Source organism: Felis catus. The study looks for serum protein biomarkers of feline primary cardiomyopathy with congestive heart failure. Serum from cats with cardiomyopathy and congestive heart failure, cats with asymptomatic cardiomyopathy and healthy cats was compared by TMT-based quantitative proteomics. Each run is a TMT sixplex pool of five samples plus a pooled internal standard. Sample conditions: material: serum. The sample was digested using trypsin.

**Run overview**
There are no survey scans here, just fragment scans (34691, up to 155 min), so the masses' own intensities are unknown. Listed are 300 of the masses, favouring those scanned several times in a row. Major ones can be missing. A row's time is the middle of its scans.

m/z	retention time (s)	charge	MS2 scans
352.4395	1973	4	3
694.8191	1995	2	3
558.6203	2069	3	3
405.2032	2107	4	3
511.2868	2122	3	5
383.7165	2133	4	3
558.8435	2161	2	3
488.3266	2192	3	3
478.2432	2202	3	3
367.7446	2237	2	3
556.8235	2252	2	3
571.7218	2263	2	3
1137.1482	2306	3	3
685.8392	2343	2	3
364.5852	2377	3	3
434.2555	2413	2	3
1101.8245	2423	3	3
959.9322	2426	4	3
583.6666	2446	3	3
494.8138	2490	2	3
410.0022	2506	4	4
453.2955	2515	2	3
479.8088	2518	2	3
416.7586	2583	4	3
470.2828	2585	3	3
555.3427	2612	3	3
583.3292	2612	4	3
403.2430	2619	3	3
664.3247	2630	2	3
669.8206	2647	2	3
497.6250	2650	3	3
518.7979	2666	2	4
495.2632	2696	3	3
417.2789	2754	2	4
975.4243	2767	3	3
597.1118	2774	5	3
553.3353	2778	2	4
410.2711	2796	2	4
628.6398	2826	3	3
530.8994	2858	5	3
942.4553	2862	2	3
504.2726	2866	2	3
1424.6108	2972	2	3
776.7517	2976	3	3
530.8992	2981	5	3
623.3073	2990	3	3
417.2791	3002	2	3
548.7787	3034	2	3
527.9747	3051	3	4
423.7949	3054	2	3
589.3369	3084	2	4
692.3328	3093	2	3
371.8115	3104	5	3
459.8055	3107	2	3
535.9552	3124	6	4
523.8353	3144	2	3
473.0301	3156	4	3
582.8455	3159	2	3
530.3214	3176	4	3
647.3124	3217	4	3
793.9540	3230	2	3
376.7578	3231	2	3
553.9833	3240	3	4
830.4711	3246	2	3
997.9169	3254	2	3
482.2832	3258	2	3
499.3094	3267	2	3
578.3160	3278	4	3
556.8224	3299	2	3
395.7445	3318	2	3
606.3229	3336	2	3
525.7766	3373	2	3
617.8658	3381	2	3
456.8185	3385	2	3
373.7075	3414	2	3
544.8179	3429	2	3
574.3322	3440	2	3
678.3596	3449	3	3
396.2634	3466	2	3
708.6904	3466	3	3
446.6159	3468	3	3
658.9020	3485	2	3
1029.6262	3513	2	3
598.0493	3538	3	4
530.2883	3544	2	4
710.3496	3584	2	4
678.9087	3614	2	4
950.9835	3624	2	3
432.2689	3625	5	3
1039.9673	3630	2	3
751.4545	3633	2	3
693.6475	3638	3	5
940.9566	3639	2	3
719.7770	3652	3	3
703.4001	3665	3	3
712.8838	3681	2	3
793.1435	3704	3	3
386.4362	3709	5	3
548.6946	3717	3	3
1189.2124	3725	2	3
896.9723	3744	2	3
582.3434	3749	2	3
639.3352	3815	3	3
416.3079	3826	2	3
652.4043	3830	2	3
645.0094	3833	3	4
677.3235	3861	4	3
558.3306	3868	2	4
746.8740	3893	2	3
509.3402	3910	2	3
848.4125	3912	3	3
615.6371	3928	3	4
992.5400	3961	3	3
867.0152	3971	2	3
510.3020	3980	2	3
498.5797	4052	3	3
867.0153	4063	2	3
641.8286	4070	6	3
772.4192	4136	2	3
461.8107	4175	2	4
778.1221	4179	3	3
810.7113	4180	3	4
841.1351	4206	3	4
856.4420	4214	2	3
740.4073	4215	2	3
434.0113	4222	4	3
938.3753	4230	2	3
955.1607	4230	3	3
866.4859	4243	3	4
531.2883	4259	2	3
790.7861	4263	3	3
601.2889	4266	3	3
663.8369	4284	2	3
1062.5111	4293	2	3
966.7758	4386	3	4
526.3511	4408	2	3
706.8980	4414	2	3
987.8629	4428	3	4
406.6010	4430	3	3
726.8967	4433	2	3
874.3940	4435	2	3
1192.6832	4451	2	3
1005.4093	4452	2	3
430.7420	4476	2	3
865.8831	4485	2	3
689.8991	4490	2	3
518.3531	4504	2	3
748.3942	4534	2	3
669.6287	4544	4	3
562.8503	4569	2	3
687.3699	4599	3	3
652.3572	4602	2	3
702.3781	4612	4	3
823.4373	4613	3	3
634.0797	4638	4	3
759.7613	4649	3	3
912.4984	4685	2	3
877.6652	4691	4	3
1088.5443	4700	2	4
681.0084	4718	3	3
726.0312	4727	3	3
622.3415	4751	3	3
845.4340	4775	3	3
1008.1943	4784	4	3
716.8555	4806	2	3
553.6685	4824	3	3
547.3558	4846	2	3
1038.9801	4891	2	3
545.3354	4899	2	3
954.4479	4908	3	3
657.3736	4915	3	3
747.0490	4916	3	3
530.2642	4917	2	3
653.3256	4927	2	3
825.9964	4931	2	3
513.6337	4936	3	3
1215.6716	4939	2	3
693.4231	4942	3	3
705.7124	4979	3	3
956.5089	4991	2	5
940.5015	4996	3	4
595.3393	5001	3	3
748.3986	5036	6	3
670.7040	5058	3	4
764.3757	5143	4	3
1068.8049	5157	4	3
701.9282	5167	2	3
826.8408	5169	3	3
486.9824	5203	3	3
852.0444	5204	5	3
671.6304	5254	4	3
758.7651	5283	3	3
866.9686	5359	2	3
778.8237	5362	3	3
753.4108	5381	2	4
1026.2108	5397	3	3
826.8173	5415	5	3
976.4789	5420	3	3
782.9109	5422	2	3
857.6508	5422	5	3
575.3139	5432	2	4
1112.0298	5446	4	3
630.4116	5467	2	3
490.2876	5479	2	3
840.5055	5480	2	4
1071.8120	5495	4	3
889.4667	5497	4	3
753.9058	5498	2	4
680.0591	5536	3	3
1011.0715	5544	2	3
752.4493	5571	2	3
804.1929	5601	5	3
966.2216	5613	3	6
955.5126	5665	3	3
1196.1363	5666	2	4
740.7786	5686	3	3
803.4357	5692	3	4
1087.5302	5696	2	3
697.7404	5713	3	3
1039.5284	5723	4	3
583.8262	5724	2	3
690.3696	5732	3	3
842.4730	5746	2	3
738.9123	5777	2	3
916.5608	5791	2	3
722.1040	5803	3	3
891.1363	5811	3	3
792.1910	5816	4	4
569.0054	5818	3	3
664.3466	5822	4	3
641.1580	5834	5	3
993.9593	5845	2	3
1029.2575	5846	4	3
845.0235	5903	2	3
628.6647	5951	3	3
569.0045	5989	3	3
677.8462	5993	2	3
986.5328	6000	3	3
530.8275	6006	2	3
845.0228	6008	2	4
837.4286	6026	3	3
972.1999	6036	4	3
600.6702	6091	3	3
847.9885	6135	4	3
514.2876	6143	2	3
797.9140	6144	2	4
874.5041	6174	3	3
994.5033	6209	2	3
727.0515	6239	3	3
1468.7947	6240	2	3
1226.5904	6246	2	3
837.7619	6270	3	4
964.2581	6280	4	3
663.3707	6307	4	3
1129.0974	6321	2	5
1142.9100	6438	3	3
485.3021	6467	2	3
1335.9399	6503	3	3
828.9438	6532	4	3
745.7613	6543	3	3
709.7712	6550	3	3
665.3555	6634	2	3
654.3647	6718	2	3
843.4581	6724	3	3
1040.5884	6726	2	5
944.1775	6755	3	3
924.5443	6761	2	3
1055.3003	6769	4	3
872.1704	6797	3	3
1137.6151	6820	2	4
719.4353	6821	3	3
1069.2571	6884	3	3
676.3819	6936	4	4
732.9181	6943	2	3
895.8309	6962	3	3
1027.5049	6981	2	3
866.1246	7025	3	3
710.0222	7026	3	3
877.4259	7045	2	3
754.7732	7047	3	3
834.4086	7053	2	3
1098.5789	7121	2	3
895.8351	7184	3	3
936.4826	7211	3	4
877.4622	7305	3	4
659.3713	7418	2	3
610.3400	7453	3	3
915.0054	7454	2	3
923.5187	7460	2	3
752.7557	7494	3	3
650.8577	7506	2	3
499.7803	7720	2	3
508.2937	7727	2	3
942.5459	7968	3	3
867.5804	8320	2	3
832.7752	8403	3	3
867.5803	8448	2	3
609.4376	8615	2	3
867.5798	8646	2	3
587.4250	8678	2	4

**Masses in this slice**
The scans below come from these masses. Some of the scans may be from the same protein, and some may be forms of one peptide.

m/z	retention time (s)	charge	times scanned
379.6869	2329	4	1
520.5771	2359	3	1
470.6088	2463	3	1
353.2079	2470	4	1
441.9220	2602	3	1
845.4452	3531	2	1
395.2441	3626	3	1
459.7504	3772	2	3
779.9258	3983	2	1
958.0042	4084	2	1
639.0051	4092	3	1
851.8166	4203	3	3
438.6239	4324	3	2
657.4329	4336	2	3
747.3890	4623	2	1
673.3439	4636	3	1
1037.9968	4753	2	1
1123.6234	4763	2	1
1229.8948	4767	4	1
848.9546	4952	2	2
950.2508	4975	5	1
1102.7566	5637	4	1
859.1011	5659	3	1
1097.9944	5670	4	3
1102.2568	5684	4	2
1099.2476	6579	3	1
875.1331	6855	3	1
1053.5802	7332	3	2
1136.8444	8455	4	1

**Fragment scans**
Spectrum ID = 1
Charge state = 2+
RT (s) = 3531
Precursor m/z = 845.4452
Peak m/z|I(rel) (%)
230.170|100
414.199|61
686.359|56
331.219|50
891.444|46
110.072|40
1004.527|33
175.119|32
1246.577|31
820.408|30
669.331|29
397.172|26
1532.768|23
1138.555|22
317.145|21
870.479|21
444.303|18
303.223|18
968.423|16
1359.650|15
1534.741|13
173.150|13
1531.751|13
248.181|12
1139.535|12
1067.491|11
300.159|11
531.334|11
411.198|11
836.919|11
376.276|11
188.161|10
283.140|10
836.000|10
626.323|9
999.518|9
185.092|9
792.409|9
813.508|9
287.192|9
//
Proposed peptide: [TMT6plex]-TISC[Carbamidomethyl]EAIPGQQTR (confidence 99%)
Protein: Complement factor properdin (CFP, A0ABI7W0Q3)
Fragment matches:
- y1, 175.119
- tag ion, 230.170
- int. PGQ, 283.140
- a1, 303.223
- b1, 331.219
- int. PGQQ, 411.198
- b2, 444.303
- b3, 531.334
- y6-NH3, 669.331
- y6, 686.359
- a5, 792.409
- b5, 820.408
- y8, 870.479
- b6, 891.444
- y9, 999.518
- b7, 1004.527
- y11, 1246.577

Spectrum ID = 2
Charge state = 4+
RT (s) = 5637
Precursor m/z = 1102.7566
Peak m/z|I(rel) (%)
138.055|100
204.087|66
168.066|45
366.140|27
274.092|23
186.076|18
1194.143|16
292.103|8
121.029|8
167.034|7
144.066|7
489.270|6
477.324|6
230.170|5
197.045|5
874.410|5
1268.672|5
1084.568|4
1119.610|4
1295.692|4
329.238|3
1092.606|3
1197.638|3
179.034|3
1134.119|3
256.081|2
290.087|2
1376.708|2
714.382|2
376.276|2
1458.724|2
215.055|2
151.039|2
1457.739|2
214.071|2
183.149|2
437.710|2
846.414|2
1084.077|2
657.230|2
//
Proposed peptide: [TMT6plex]-VC[Carbamidomethyl]PQC[Carbamidomethyl]PLLAPLNDTK[TMT6plex] plus an N-glycan near 2223 Da; its composition is open, taking the precursor as the M+1 isotope peak (confidence 90%)
Protein: Alpha-2-HS-glycoprotein (AHSG, A0ABI7YYG7)
Fragment matches:
- HexNAc fragment, 138.055
- HexNAc fragment, 144.066
- HexNAc-2H2O, 168.066
- HexNAc-H2O, 186.076
- HexNAc, 204.087
- tag ion, 230.170
- b1, 329.238
- HexHexNAc, 366.140
- y1, 376.276
- y2, 477.324
- b2, 489.270
- b4, 714.382
- a5, 846.414
- b5, 874.410
- Y0++, 1092.606
- Y1++, 1194.143
- b8, 1197.638
- b9, 1268.672
- Y2++, 1295.692
- Y3++, 1376.708
- Y4++, 1457.739

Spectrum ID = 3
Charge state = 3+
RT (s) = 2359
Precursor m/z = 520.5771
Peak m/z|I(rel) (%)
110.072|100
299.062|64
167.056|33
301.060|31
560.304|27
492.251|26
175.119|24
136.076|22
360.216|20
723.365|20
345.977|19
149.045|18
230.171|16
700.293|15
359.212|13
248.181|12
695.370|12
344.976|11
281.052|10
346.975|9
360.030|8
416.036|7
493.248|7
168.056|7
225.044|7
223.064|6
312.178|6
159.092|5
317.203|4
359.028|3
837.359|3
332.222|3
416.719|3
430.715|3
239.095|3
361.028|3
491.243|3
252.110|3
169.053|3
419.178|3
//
Proposed peptide: [TMT6plex]-SWGYHNC[Carbamidomethyl]NHR (confidence 99%)
Protein: SRCR domain-containing protein (PRSS12, A0ABI7X105)
Fragment matches:
- Imm-H, 110.072
- Imm-Y, 136.076
- Imm-W, 159.092
- y1, 175.119
- tag ion, 230.171
- y2, 312.178
- b1, 317.203
- y6++, 419.178
- b5++, 430.715
- b3, 560.304
- a4, 695.370
- y5, 700.293
- b4, 723.365
- y6, 837.359

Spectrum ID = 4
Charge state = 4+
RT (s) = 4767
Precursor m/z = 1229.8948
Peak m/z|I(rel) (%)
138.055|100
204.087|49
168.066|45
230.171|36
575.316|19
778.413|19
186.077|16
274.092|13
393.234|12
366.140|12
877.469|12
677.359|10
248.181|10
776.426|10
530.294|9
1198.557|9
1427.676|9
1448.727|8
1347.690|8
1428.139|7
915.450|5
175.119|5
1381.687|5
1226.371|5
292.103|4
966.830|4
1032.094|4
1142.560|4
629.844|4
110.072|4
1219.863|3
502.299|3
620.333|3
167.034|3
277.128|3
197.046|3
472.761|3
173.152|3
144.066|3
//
Proposed peptide: [TMT6plex]-YHFVTPLTSMVVTK[TMT6plex]PEDNEDQTAIADK[TMT6plex]PGEGPADTEVAR (confidence 90%)
Protein: Inter-alpha-trypsin inhibitor heavy chain H3 (ITIH3, A0ABI8ADJ3)
Fragment matches:
- Imm-H, 110.072
- y1, 175.119
- tag ion, 230.171
- b1, 393.234
- a2, 502.299
- b2, 530.294
- y5, 575.316
- b3, 677.359
- b4, 776.426
- y13++, 778.413
- b5, 877.469
- y9, 915.450
- b14++, 1032.094
- y12, 1198.557
- b20++, 1381.687
- y25++, 1427.676

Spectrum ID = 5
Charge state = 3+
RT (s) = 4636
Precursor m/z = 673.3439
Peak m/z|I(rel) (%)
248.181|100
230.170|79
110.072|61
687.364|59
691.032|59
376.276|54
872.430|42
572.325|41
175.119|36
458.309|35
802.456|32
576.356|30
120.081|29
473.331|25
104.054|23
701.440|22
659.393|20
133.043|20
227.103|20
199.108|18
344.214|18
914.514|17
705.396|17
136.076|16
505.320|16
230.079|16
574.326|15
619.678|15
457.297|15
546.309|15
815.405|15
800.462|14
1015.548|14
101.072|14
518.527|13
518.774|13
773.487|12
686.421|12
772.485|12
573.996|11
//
Proposed peptide: [TMT6plex]-NIDDQGMTNINDGLLR (confidence 98%)
Protein: Inter-alpha-trypsin inhibitor heavy chain H3 (ITIH3, A0ABI8ADJ3)
Fragment matches:
- Imm-Q, 101.072
- Imm-M, 104.054
- y1, 175.119
- tag ion, 230.170
- b1, 344.214
- b2, 457.297
- y4, 458.309
- b3, 572.325
- y7, 800.462
- b5, 815.405
- b6, 872.430
- y8, 914.514
- y9, 1015.548

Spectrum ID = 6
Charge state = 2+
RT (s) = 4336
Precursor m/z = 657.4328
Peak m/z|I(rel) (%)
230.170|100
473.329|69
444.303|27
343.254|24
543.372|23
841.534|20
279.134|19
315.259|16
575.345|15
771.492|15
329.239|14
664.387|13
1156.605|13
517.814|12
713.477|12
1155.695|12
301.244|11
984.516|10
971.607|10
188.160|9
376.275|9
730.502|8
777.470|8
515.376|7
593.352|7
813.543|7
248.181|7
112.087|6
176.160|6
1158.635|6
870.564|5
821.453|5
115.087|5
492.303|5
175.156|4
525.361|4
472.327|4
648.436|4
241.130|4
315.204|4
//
Proposed peptide: [TMT6plex]-LTVLGQPK[TMT6plex] (confidence 99%)
Protein: Ig lambda variable (A0A291NHA8)
Fragment matches:
- tag ion, 230.170
- a1, 315.259
- b1, 343.254
- y1, 376.275
- b2, 444.303
- y2, 473.329
- a3, 515.376
- b3-H2O, 525.361
- b3, 543.372
- b5, 713.477
- y5, 771.492
- a6, 813.543
- b6, 841.534
- y6, 870.564
- y7, 971.607

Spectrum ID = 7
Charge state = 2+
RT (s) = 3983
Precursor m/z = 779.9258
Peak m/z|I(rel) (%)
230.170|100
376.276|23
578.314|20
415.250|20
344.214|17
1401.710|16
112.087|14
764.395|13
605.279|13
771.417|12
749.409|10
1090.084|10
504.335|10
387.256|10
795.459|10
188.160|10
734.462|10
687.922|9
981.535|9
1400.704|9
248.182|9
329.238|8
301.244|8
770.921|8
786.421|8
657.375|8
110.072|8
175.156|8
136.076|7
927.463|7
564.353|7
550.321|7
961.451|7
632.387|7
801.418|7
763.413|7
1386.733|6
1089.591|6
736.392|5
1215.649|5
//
Proposed peptide: [TMT6plex]-NAYWYQQK[TMT6plex] (confidence 99%)
Protein: Ig lambda variable (A0A291NHA8)
Fragment matches:
- Imm-Y, 136.076
- tag ion, 230.170
- b1, 344.214
- y1, 376.276
- a2, 387.256
- b2, 415.250
- y2, 504.335
- a3, 550.321
- b3, 578.314
- y3, 632.387
- b4, 764.395
- precursor-H2O++, 770.921
- precursor-NH3++, 771.417
- y4, 795.459
- b5, 927.463
- y5, 981.535
- y7, 1215.649

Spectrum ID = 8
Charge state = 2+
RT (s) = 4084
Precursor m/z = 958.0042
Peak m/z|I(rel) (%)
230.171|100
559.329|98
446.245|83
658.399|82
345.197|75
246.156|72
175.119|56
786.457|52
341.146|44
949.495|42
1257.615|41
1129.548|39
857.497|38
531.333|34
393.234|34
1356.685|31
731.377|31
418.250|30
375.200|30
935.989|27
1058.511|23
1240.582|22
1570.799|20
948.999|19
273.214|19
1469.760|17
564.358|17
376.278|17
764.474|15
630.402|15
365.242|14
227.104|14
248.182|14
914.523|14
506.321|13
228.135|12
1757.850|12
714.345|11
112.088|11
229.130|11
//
Proposed peptide: [TMT6plex]-DTLVQATPENIEEAR (confidence 99%)
Protein: Inter-alpha-trypsin inhibitor heavy chain H3 (ITIH3, A0ABI8ADJ3)
Fragment matches:
- Imm-R-NH3, 112.088
- y1, 175.119
- int. PE, 227.104
- int. VQ, 228.135
- y2-NH3, 229.130
- tag ion, 230.171
- y2, 246.156
- int. PEN, 341.146
- b1, 345.197
- y3, 375.200
- a2, 418.250
- b2, 446.245
- a3, 531.333
- b3, 559.329
- a4, 630.402
- b4, 658.399
- y6-NH3, 714.345
- b5, 786.457
- b6, 857.497
- precursor-H2O++, 948.999
- precursor-NH3++, 949.495
- y9, 1058.511
- y10, 1129.548
- y11-NH3, 1240.582
- y11, 1257.615
- y12, 1356.685
- y13, 1469.760
- y14, 1570.799

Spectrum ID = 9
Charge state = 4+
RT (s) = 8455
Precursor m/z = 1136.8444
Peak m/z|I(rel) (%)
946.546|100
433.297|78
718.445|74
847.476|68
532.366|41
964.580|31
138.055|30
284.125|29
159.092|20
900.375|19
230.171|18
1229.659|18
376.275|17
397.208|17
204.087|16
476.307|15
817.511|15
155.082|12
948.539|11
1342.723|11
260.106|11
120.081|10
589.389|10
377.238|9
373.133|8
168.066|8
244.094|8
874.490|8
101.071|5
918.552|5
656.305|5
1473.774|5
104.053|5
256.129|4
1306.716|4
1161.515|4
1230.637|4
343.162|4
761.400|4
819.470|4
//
Proposed peptide: [TMT6plex]-FVIEEVPGELMQEDLATDDVM[Oxidation]LLDTWDQVFVWVGK[TMT6plex] isolated at M+3 (confidence 65%) / [TMT6plex]-FVIEEVPGELM[Oxidation]QEDLATDDVMLLDTWDQVFVWVGK[TMT6plex] isolated at M+3 (confidence 20%) / [TMT6plex]-FVIEEVPGELMQEDLATDDVMLLDTW[Oxidation]DQVFVWVGK[TMT6plex] isolated at M+3 (confidence 5%)
Protein: Gelsolin (GSN, A0ABI7X3H6)
Fragment matches for the leading candidate:
- Imm-Q, 101.071
- Imm-M, 104.053
- Imm-F, 120.081
- int. PG, 155.082
- Imm-W, 159.092
- tag ion, 230.171
- int. DQ, 244.094
- int. MQ, 260.106
- int. PGE, 284.125
- int. DQV, 343.162
- int. QED, 373.133
- y1, 376.275
- b1, 377.238
- int. PGEL, 397.208
- y2, 433.297
- b2, 476.307
- y3, 532.366
- b3, 589.389
- int. PGELMQ, 656.305
- y5, 817.511
- b5, 847.476
- a6, 918.552
- b6, 946.546
- y6, 964.580
- b9, 1229.659
- b11, 1473.774

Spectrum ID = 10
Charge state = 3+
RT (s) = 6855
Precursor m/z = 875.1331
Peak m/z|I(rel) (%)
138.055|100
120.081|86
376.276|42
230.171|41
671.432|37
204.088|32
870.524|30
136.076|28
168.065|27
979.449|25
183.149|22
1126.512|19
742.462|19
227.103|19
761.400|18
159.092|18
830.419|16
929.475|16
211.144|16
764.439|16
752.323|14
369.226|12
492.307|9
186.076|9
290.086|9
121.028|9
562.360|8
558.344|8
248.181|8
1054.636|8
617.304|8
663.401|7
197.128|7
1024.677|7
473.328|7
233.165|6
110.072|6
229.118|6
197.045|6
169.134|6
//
Proposed peptide: [TMT6plex]-EDDYLNFILFSGDVTTWK[TMT6plex] isolated at M+2 (confidence 80%)
Protein: Inter-alpha-trypsin inhibitor heavy chain H3 (ITIH3, A0ABI8ADJ3), if the peptide is right
Fragment matches:
- Imm-F, 120.081
- Imm-Y, 136.076
- Imm-W, 159.092
- y1, 376.276
- y2, 562.360
- y3, 663.401
- b4, 752.323
- y4, 764.439
- b6, 979.449
- b7, 1126.512

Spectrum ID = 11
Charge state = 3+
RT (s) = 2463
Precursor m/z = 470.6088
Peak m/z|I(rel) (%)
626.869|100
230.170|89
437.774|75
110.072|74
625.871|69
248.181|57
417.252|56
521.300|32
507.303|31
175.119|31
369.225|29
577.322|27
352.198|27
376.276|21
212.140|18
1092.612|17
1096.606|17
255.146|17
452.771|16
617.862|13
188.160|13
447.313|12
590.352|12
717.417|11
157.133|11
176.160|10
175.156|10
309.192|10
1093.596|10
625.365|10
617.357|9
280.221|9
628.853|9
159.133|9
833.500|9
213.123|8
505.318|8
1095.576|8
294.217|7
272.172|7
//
Proposed peptide: [TMT6plex]-K[TMT6plex]MDAHPPR (confidence 99%)
Protein: Gelsolin (GSN, A0ABI7X3H6)
Fragment matches:
- Imm-H, 110.072
- y1, 175.119
- tag ion, 230.170
- y2-NH3, 255.146
- y2, 272.172
- b1++, 294.217
- y3-NH3, 352.198
- y3, 369.225
- b3++, 417.252
- b4++, 452.771
- b5++, 521.300
- y5, 577.322
- b3, 833.500

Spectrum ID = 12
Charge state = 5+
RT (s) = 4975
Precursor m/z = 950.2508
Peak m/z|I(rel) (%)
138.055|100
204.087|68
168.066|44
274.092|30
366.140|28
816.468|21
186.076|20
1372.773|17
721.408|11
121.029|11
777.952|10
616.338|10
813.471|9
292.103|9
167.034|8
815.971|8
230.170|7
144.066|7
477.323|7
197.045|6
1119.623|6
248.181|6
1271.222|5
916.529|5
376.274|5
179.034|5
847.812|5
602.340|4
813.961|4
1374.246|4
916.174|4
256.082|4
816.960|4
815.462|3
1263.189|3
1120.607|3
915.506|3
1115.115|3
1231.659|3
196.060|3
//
Proposed peptide: [TMT6plex]-K[TMT6plex]VC[Carbamidomethyl]PQC[Carbamidomethyl]PLLAPLN[Glycan:HexNAc4Hex5NeuAc2]DTK[TMT6plex] isolated at M+1 (confidence 90%)
Protein: Alpha-2-HS-glycoprotein (AHSG, A0ABI7YYG7)
Fragment matches:
- HexNAc fragment, 138.055
- HexNAc fragment, 144.066
- HexNAc-2H2O, 168.066
- HexNAc-H2O, 186.076
- HexNAc, 204.087
- tag ion, 230.170
- NeuAc-H2O, 274.092
- NeuAc, 292.103
- HexHexNAc, 366.140
- y1, 376.274
- y2, 477.323
- b6++, 616.338
- b8++, 721.408
- b9++, 777.952
- b10++, 813.471
- Y0+++, 847.812
- Y1+++, 915.506
- y6, 916.529
- b6, 1231.659
- Y0++, 1271.222
- Y1++, 1372.773

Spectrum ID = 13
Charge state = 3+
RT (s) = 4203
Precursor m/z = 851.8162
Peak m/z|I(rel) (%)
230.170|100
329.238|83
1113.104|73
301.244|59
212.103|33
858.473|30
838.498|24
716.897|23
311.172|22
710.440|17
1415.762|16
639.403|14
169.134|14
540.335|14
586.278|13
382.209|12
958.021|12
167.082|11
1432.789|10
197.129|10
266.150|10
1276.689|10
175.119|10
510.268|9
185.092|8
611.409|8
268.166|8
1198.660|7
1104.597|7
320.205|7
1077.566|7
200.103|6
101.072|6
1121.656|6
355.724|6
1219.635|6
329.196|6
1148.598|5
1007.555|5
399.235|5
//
Proposed peptide: [TMT6plex]-VPNVAQPSVPVAAGPVVRPC[Carbamidomethyl]PGR (confidence 90%)
Protein: Alpha-2-HS-glycoprotein (AHSG, A0ABI7YYG7)
Fragment matches:
- Imm-Q, 101.072
- int. PS-H2O, 167.082
- int. VP-CO, 169.134
- y1, 175.119
- int. PS, 185.092
- int. VP, 197.129
- int. AQ, 200.103
- int. PN, 212.103
- tag ion, 230.170
- int. PVA, 268.166
- a1, 301.244
- int. PNV, 311.172
- y3, 329.196
- b1, 329.238
- int. PNVA, 382.209
- int. PNVAQ, 510.268
- b3, 540.335
- y5, 586.278
- a4, 611.409
- b4, 639.403
- b5, 710.440
- y14++, 716.897
- b6, 838.498
- y17++, 858.473
- y19++, 958.021
- y20++, 1007.555
- y10-NH3, 1077.566
- b9, 1121.656
- y11-NH3, 1148.598
- y12-NH3, 1219.635
- y14-NH3, 1415.762
- y14, 1432.789

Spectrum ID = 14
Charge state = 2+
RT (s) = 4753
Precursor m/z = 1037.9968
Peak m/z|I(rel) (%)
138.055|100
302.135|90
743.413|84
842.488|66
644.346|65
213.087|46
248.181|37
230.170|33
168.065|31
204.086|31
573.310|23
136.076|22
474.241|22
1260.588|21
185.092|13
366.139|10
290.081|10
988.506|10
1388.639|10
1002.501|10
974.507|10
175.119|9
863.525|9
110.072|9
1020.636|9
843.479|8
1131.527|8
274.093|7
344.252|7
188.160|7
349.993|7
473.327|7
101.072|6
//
Proposed peptide: [TMT6plex]-EDVAVVC[Carbamidomethyl]EEQQSGLPDA (confidence 99%)
Protein: SRCR domain-containing protein (PRSS12, A0ABI7X105)
Fragment matches:
- Imm-Q, 101.072
- int. PD-CO, 185.092
- int. PD, 213.087
- tag ion, 230.170
- int. C[Carbamidomethyl]E, 290.081
- y3, 302.135
- b2, 474.241
- b3, 573.310
- b4, 644.346
- b5, 743.413
- b6, 842.488
- b7, 1002.501
- b9, 1260.588
- b10, 1388.639

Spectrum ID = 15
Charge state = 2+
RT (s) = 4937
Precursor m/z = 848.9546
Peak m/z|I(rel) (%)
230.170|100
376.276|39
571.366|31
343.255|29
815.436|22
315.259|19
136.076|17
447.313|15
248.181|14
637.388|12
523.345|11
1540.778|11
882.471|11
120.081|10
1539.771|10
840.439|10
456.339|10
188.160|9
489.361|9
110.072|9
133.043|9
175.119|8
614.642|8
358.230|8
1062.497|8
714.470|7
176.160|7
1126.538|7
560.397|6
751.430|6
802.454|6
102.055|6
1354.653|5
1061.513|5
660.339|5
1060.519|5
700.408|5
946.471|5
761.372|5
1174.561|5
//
Proposed peptide: [TMT6plex]-LLDEDMNNFK[TMT6plex] (confidence 99%)
Protein: Inter-alpha-trypsin inhibitor heavy chain H3 (ITIH3, A0ABI8ADJ3)
Fragment matches:
- Imm-E, 102.055
- Imm-F, 120.081
- tag ion, 230.170
- a1, 315.259
- b1, 343.255
- y1, 376.276
- b2, 456.339
- y2, 523.345
- b3, 571.366
- y3, 637.388
- b4, 700.408
- y4, 751.430
- b5, 815.436
- precursor-NH3++, 840.439
- y5, 882.471
- b6, 946.471
- b7, 1060.519
- y7, 1126.538
- b8, 1174.561
- y9, 1354.653

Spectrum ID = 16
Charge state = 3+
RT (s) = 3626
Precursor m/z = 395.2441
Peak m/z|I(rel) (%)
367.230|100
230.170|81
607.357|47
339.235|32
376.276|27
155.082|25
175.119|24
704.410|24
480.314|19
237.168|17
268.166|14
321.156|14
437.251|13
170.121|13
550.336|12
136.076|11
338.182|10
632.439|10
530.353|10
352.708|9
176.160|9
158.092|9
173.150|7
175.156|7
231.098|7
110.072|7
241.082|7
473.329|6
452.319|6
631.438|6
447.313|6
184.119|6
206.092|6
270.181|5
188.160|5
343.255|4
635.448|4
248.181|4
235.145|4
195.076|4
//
Proposed peptide: [TMT6plex]-HIPGLVYR (confidence 99%)
Protein: Alpha-2-HS-glycoprotein (AHSG, A0ABI7YYG7)
Fragment matches:
- Imm-H, 110.072
- Imm-Y, 136.076
- int. PG, 155.082
- y1-NH3, 158.092
- y1, 175.119
- b1++, 184.119
- tag ion, 230.170
- int. IPG, 268.166
- int. GLV, 270.181
- y2-NH3, 321.156
- y2, 338.182
- a1, 339.235
- y6++, 352.708
- b1, 367.230
- y3, 437.251
- a2, 452.319
- b2, 480.314
- y4, 550.336
- y5, 607.357
- y6, 704.410

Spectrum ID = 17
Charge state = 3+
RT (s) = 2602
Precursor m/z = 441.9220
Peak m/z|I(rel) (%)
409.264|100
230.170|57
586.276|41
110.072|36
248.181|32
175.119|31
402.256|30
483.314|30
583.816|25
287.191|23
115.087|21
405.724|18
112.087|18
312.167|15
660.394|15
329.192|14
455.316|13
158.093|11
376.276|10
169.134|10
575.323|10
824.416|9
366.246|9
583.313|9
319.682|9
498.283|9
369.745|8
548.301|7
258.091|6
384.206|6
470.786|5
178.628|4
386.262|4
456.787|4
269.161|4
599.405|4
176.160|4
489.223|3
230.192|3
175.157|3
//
Relative to scan 13, the neutral mass is about 1229.68 Da lighter. The peaks in common include that scan's y1, y3 and y5.
Proposed peptide: [TMT6plex]-GPVVRPC[Carbamidomethyl]PGR (confidence 99%)
Protein: Alpha-2-HS-glycoprotein (AHSG, A0ABI7YYG7)
Fragment matches:
- Imm-R-NH3, 112.087
- y1-NH3, 158.093
- y1, 175.119
- tag ion, 230.170
- int. PC[Carbamidomethyl], 258.091
- b1, 287.191
- y3-NH3, 312.167
- y3, 329.192
- b5++, 369.745
- b6-H2O++, 409.264
- a3, 455.316
- b3, 483.314
- y4, 489.223
- b7++, 498.283
- b9++, 575.323
- y5, 586.276
- y7-NH3, 824.416

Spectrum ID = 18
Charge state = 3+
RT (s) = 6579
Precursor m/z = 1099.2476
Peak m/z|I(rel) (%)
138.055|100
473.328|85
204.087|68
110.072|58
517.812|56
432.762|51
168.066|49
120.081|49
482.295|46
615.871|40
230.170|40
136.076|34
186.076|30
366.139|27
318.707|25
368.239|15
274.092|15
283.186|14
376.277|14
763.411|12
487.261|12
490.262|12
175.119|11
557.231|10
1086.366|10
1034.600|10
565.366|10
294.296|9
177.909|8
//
Proposed peptide: [TMT6plex]-VVHAVEVALTAFNTQSN[Deamidated]GSYFQLVEVSR (confidence 40%) / [TMT6plex]-VVHAVEVALTAFN[Deamidated]TQSNGSYFQLVEVSR (confidence 20%) / [TMT6plex]-VVHAVEVALTAFNTQSNGSYFQLVEVSR isolated at M+1 (confidence 15%) / [TMT6plex]-VVHAVEVALTAFNTQSNGSYFQ[Deamidated]LVEVSR (confidence 5%)
Protein: Alpha-2-HS-glycoprotein (AHSG, A0ABI7YYG7)
Fragment matches for the leading candidate:
- Imm-H, 110.072
- Imm-F, 120.081
- Imm-Y, 136.076
- y1, 175.119
- tag ion, 230.170
- b3++, 283.186
- b4++, 318.707
- b5++, 368.239
- b6++, 432.762
- b7++, 482.295
- y4, 490.262
- b8++, 517.812
- b3, 565.366
- b10-H2O++, 615.871

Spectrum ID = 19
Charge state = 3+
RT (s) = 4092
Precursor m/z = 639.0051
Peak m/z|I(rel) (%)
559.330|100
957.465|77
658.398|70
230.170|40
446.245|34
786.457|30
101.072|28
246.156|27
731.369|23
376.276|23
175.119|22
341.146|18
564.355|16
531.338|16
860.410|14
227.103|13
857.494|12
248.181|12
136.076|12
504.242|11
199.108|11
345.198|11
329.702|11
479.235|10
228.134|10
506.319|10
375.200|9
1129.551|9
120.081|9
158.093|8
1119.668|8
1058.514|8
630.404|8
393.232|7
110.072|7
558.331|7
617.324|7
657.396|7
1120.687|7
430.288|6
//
The same neutral mass as scan 8, at another charge and at about the same time. The peaks in common include that scan's b4, b5, b6, y1, y2, y3, y9 and y10.
Proposed peptide: [TMT6plex]-DTLVQATPENIEEAR (confidence 99%)
Protein: Inter-alpha-trypsin inhibitor heavy chain H3 (ITIH3, A0ABI8ADJ3)
Fragment matches:
- Imm-Q, 101.072
- y1-NH3, 158.093
- y1, 175.119
- int. TP, 199.108
- int. PE, 227.103
- int. VQ, 228.134
- tag ion, 230.170
- y2, 246.156
- int. PEN, 341.146
- b1, 345.198
- y3, 375.200
- b2, 446.245
- y8++, 479.235
- y4, 504.242
- a3, 531.338
- b3, 559.330
- y5, 617.324
- a4, 630.404
- b4, 658.398
- y6, 731.369
- b5, 786.457
- b6, 857.494
- y7, 860.410
- y8, 957.465
- y9, 1058.514
- y10, 1129.551

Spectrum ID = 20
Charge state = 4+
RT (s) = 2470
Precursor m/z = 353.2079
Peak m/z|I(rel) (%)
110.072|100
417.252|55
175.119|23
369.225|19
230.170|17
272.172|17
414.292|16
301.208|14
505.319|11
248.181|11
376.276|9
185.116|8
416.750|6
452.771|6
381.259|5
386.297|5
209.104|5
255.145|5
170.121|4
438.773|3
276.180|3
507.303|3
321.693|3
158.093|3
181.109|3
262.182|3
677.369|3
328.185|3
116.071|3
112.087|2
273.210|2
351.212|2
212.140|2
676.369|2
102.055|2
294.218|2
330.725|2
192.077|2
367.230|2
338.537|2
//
The same neutral mass as scan 11, at another charge and at about the same time. Recurring here: scan 11's b1++, b3++, b4++, y1, y2 and y3.
Proposed peptide: [TMT6plex]-K[TMT6plex]MDAHPPR (confidence 99%)
Protein: Gelsolin (GSN, A0ABI7X3H6)
Fragment matches:
- Imm-H, 110.072
- Imm-R-NH3, 112.087
- y1-NH3, 158.093
- y1, 175.119
- int. AH-CO, 181.109
- y3++, 185.116
- int. AH, 209.104
- tag ion, 230.170
- y2-NH3, 255.145
- y2, 272.172
- b1++, 294.218
- y3-H2O, 351.212
- y3, 369.225
- b3++, 417.252
- b4++, 452.771

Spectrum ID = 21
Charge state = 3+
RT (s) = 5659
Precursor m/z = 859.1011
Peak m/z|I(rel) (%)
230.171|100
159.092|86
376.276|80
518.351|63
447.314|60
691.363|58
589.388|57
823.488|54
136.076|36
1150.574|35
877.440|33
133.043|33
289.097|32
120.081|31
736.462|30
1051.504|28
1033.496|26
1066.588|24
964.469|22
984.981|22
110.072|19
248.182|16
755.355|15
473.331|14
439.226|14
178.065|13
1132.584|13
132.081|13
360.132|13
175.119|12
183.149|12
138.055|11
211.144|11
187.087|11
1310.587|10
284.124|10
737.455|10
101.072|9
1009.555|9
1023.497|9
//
Proposed peptide: [TMT6plex]-FQGEWSSVC[Carbamidomethyl]QAGWSFAAAK[TMT6plex] (confidence 99%)
Protein: SRCR domain-containing protein (PRSS12, A0ABI7X105)
Fragment matches:
- Imm-Q, 101.072
- Imm-F, 120.081
- Imm-C(cam), 133.043
- Imm-W, 159.092
- tag ion, 230.171
- int. C[Carbamidomethyl]Q, 289.097
- int. C[Carbamidomethyl]QA, 360.132
- y1, 376.276
- y2, 447.314
- y3, 518.351
- y4, 589.388
- b4, 691.363
- y5, 736.462
- y6, 823.488
- b5, 877.440
- b6, 964.469
- b7-H2O, 1033.496
- b7, 1051.504
- y8, 1066.588
- b8, 1150.574

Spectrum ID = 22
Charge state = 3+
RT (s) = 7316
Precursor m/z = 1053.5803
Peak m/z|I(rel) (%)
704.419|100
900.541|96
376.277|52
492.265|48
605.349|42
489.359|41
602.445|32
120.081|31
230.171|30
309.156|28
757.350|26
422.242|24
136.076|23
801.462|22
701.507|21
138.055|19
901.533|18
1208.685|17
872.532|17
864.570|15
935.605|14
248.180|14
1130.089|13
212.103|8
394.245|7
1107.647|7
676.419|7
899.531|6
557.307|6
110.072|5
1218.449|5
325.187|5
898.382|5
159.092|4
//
Proposed peptide: [TMT6plex]-FDLVPVPPNLYGDFFTGDAYVILK[TMT6plex] (confidence 99%)
Protein: Gelsolin (GSN, A0ABI7X3H6)
Fragment matches:
- Imm-F, 120.081
- Imm-Y, 136.076
- int. PN, 212.103
- tag ion, 230.171
- int. PPN, 309.156
- int. PNL, 325.187
- y1, 376.277
- int. PPNL, 422.242
- y2, 489.359
- b2, 492.265
- y3, 602.445
- b3, 605.349
- a4, 676.419
- y4, 701.507
- b4, 704.419
- b5, 801.462
- y5, 864.570
- b6, 900.541
- y6, 935.605
- y8, 1107.647
- y18++, 1130.089
- b9, 1208.685

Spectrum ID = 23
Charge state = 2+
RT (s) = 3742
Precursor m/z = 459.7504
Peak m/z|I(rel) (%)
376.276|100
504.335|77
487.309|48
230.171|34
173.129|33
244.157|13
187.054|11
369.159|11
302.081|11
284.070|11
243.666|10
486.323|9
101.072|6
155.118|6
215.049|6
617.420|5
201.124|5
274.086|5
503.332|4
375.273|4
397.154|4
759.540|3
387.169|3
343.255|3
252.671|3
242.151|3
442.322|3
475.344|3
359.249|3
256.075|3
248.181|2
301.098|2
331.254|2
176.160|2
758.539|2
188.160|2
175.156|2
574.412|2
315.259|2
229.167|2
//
Proposed peptide: not identified

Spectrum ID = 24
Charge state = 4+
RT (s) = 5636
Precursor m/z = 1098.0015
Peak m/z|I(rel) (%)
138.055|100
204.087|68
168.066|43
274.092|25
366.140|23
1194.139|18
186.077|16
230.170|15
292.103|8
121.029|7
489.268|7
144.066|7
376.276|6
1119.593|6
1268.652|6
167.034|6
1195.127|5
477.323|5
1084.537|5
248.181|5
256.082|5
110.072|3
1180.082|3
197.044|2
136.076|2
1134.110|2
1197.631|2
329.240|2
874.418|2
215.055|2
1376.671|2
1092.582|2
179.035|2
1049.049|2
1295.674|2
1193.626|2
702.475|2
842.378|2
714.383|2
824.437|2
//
Proposed peptide: [TMT6plex]-VC[Carbamidomethyl]PQC[Carbamidomethyl]PLLAPLN[Glycan:HexNAc4Hex5NeuAc2]DTK[TMT6plex] (confidence 90%)
Protein: Alpha-2-HS-glycoprotein (AHSG, A0ABI7YYG7)
Fragment matches:
- HexNAc fragment, 138.055
- HexNAc fragment, 144.066
- HexNAc-2H2O, 168.066
- HexNAc-H2O, 186.077
- HexNAc, 204.087
- tag ion, 230.170
- NeuAc-H2O, 274.092
- NeuAc, 292.103
- b1, 329.240
- HexHexNAc, 366.140
- y1, 376.276
- y2, 477.323
- b2, 489.268
- b4, 714.383
- b5, 874.418
- b7, 1084.537
- Y0++, 1092.582
- Y1++, 1194.139
- b8, 1197.631
- b9, 1268.652
- Y2++, 1295.674

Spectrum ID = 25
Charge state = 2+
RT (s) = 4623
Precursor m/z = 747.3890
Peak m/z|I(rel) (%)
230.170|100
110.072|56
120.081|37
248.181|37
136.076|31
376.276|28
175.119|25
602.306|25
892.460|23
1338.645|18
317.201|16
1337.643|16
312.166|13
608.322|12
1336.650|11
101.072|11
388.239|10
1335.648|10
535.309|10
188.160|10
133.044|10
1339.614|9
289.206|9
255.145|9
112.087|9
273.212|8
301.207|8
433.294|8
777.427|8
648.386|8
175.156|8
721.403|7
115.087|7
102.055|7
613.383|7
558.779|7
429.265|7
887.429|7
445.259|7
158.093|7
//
Proposed peptide: [TMT6plex]-SAFIEDLC[Carbamidomethyl]GPR (confidence 99%)
Protein: Extracellular matrix protein 1 (ECM1, A0ABI7ZTE5)
Fragment matches:
- Imm-E, 102.055
- Imm-R-NH3, 112.087
- Imm-F, 120.081
- Imm-C(cam), 133.044
- y1-NH3, 158.093
- y1, 175.119
- tag ion, 230.170
- y2-NH3, 255.145
- a1, 289.206
- y3-NH3, 312.166
- b1, 317.201
- b2, 388.239
- b3, 535.309
- y5, 602.306
- b4, 648.386
- b5, 777.427
- b6, 892.460

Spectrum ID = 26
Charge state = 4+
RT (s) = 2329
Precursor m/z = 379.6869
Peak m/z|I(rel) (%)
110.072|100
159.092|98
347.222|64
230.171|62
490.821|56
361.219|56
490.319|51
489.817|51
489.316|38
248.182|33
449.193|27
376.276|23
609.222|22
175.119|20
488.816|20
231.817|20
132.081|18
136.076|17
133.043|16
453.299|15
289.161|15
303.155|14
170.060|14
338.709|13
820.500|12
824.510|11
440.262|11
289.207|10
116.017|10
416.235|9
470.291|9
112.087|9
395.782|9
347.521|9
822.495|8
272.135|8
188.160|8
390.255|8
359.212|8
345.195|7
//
Proposed peptide: [TMT6plex]-TRPHWC[Carbamidomethyl]C[Carbamidomethyl]NR (confidence 99%)
Protein: Extracellular matrix protein 1 (ECM1, A0ABI7ZTE5)
Fragment matches:
- Imm-H, 110.072
- Imm-R-NH3, 112.087
- Imm-C(cam), 133.043
- Imm-W, 159.092
- y1, 175.119
- tag ion, 230.171
- y2-NH3, 272.135
- y2, 289.161
- b4++, 361.219
- y3, 449.193
- b2-NH3, 470.291
- y4, 609.222

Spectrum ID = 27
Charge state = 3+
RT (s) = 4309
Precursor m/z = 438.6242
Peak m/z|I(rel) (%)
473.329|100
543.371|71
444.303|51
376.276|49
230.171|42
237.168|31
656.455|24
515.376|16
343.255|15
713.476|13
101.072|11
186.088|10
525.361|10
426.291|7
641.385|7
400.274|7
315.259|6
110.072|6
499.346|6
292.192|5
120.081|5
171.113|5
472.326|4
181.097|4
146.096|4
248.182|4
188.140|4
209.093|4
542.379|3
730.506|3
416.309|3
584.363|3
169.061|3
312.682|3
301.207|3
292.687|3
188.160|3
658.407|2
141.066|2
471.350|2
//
The same neutral mass as scan 6, at another charge and at about the same time. Recurring here: that scan's b1, b2, b3, b5, y1 and y2.
Proposed peptide: [TMT6plex]-LTVLGQPK[TMT6plex] (confidence 99%)
Protein: Ig lambda variable (A0A291NHA8)
Fragment matches:
- Imm-Q, 101.072
- int. LG, 171.113
- int. GQ, 186.088
- tag ion, 230.171
- y2++, 237.168
- y3-NH3++, 292.687
- a1, 315.259
- b1, 343.255
- y1, 376.276
- a2, 416.309
- b2-H2O, 426.291
- b2, 444.303
- y2, 473.329
- a3, 515.376
- b3-H2O, 525.361
- b3, 543.371
- y3-NH3, 584.363
- y4-NH3, 641.385
- b4, 656.455
- y4, 658.407
- b5, 713.476

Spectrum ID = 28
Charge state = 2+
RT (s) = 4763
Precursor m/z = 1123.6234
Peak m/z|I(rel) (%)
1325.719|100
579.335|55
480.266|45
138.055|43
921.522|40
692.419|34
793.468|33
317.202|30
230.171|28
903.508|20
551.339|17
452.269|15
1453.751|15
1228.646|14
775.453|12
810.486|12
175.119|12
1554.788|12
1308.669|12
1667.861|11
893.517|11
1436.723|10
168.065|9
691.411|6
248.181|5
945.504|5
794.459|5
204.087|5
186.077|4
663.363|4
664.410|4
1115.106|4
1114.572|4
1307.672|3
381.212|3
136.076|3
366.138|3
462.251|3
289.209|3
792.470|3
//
Proposed peptide: [TMT6plex]-SYVLTQPPSVSVNLGQTAR (confidence 99%)
Protein: Ig lambda variable (A0A291NHA8)
Fragment matches:
- Imm-Y, 136.076
- y1, 175.119
- tag ion, 230.171
- a1, 289.209
- b1, 317.202
- int. PPSV, 381.212
- a2, 452.269
- b2-H2O, 462.251
- b2, 480.266
- a3, 551.339
- b3, 579.335
- y13++, 663.363
- b4, 692.419
- b5-H2O, 775.453
- b5, 793.468
- b6-H2O, 903.508
- b6, 921.522
- y9, 945.504
- precursor-NH3++, 1115.106
- y13, 1325.719

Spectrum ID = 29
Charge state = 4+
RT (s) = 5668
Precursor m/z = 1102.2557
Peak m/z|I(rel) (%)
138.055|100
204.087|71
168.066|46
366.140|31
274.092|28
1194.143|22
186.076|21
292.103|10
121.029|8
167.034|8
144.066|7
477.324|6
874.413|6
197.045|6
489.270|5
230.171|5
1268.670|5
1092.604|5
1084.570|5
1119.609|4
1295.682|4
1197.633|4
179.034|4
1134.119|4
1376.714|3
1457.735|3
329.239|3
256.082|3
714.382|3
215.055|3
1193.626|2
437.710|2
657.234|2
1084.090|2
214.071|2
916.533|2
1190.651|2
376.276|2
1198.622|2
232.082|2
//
Proposed peptide: [TMT6plex]-VC[Carbamidomethyl]PQC[Carbamidomethyl]PLLAPLNDTK[TMT6plex] carrying about 2222 Da of N-glycan of unsettled composition (confidence 90%)
Protein: Alpha-2-HS-glycoprotein (AHSG, A0ABI7YYG7)
Fragment matches:
- HexNAc fragment, 138.055
- HexNAc fragment, 144.066
- HexNAc-2H2O, 168.066
- HexNAc-H2O, 186.076
- HexNAc, 204.087
- tag ion, 230.171
- NeuAc-H2O, 274.092
- NeuAc, 292.103
- b1, 329.239
- HexHexNAc, 366.140
- y1, 376.276
- y2, 477.324
- b2, 489.270
- HexHexNAcNeuAc, 657.234
- b4, 714.382
- b5, 874.413
- y6, 916.533
- Y0++, 1092.604
- Y1++, 1194.143
- b8, 1197.633
- b9, 1268.670
- Y2++, 1295.682
- Y3++, 1376.714
- Y4++, 1457.735

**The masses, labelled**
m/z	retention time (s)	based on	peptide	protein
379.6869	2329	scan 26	[TMT6plex]-TRPHWC[Carbamidomethyl]C[Carbamidomethyl]NR	ECM1
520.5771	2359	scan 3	[TMT6plex]-SWGYHNC[Carbamidomethyl]NHR	PRSS12
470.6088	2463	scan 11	[TMT6plex]-K[TMT6plex]MDAHPPR	GSN
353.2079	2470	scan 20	[TMT6plex]-K[TMT6plex]MDAHPPR	GSN
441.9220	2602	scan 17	[TMT6plex]-GPVVRPC[Carbamidomethyl]PGR	AHSG
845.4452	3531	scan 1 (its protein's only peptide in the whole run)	[TMT6plex]-TISC[Carbamidomethyl]EAIPGQQTR	CFP (rests on one peptide)
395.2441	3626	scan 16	[TMT6plex]-HIPGLVYR	AHSG
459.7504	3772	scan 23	unknown	-
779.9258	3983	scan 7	[TMT6plex]-NAYWYQQK[TMT6plex]	Ig lambda variable (A0A291NHA8)
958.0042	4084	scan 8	[TMT6plex]-DTLVQATPENIEEAR	ITIH3
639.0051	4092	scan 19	[TMT6plex]-DTLVQATPENIEEAR	ITIH3
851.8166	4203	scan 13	[TMT6plex]-VPNVAQPSVPVAAGPVVRPC[Carbamidomethyl]PGR	AHSG
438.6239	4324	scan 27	[TMT6plex]-LTVLGQPK[TMT6plex]	Ig lambda variable (A0A291NHA8)
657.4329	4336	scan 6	[TMT6plex]-LTVLGQPK[TMT6plex]	Ig lambda variable (A0A291NHA8)
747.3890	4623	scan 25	[TMT6plex]-SAFIEDLC[Carbamidomethyl]GPR	ECM1
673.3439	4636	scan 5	[TMT6plex]-NIDDQGMTNINDGLLR	ITIH3
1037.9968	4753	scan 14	[TMT6plex]-EDVAVVC[Carbamidomethyl]EEQQSGLPDA	PRSS12
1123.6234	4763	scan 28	[TMT6plex]-SYVLTQPPSVSVNLGQTAR	Ig lambda variable (A0A291NHA8)
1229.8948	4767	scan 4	[TMT6plex]-YHFVTPLTSMVVTK[TMT6plex]PEDNEDQTAIADK[TMT6plex]PGEGPADTEVAR	ITIH3
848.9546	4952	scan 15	[TMT6plex]-LLDEDMNNFK[TMT6plex]	ITIH3
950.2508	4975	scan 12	[TMT6plex]-K[TMT6plex]VC[Carbamidomethyl]PQC[Carbamidomethyl]PLLAPLN[Glycan:HexNAc4Hex5NeuAc2]DTK[TMT6plex] isolated at M+1	AHSG
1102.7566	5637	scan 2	[TMT6plex]-VC[Carbamidomethyl]PQC[Carbamidomethyl]PLLAPLNDTK[TMT6plex] carrying about 2223 Da of N-glycan of unsettled composition, taking the precursor as the M+1 isotope peak	AHSG
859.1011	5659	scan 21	[TMT6plex]-FQGEWSSVC[Carbamidomethyl]QAGWSFAAAK[TMT6plex]	PRSS12
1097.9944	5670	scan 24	[TMT6plex]-VC[Carbamidomethyl]PQC[Carbamidomethyl]PLLAPLN[Glycan:HexNAc4Hex5NeuAc2]DTK[TMT6plex]	AHSG
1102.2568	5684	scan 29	[TMT6plex]-VC[Carbamidomethyl]PQC[Carbamidomethyl]PLLAPLNDTK[TMT6plex] plus an N-glycan near 2222 Da; its composition is open	AHSG
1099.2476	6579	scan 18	[TMT6plex]-VVHAVEVALTAFNTQSN[Deamidated]GSYFQLVEVSR (uncertain)	AHSG
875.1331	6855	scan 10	[TMT6plex]-EDDYLNFILFSGDVTTWK[TMT6plex] isolated at M+2 (uncertain)	ITIH3, if the peptide is right
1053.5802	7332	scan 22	[TMT6plex]-FDLVPVPPNLYGDFFTGDAYVILK[TMT6plex]	GSN
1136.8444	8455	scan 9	[TMT6plex]-FVIEEVPGELMQEDLATDDVM[Oxidation]LLDTWDQVFVWVGK[TMT6plex] isolated at M+3 (site uncertain)	GSN

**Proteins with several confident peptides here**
- Scans 2, 12, 13, 16, 17, 18, 24 and 29: 6 peptides of Alpha-2-HS-glycoprotein (AHSG, A0ABI7YYG7). These scans cover residues 21-28, 144-187 and 333-355 of its 361 residues.
- Scans 3, 14 and 21: 3 peptides of SRCR domain-containing protein (PRSS12, A0ABI7X105). These scans cover residues 311-329 and 484-510 of its 510 residues.
- Scans 4, 5, 8, 15 and 19: 4 peptides of Inter-alpha-trypsin inhibitor heavy chain H3 (ITIH3, A0ABI8ADJ3). These scans cover residues 327-341, 346-361, 500-509 and 585-623 of its 884 residues. Scan 10 may belong here too.
- Scans 6, 7, 27 and 28: 3 peptides of Ig lambda variable (A0A291NHA8). These scans cover residues 20-38, 50-57 and 121-128 of its 186 residues.
- Scans 9, 11, 20 and 22: 3 peptides of Gelsolin (GSN, A0ABI7X3H6). These scans cover residues 85-108, 670-677 and 688-722 of its 791 residues.
- Scans 25 and 26: 2 peptides of Extracellular matrix protein 1 (ECM1, A0ABI7ZTE5). These scans cover residues 241-249 and 454-464 of its 528 residues.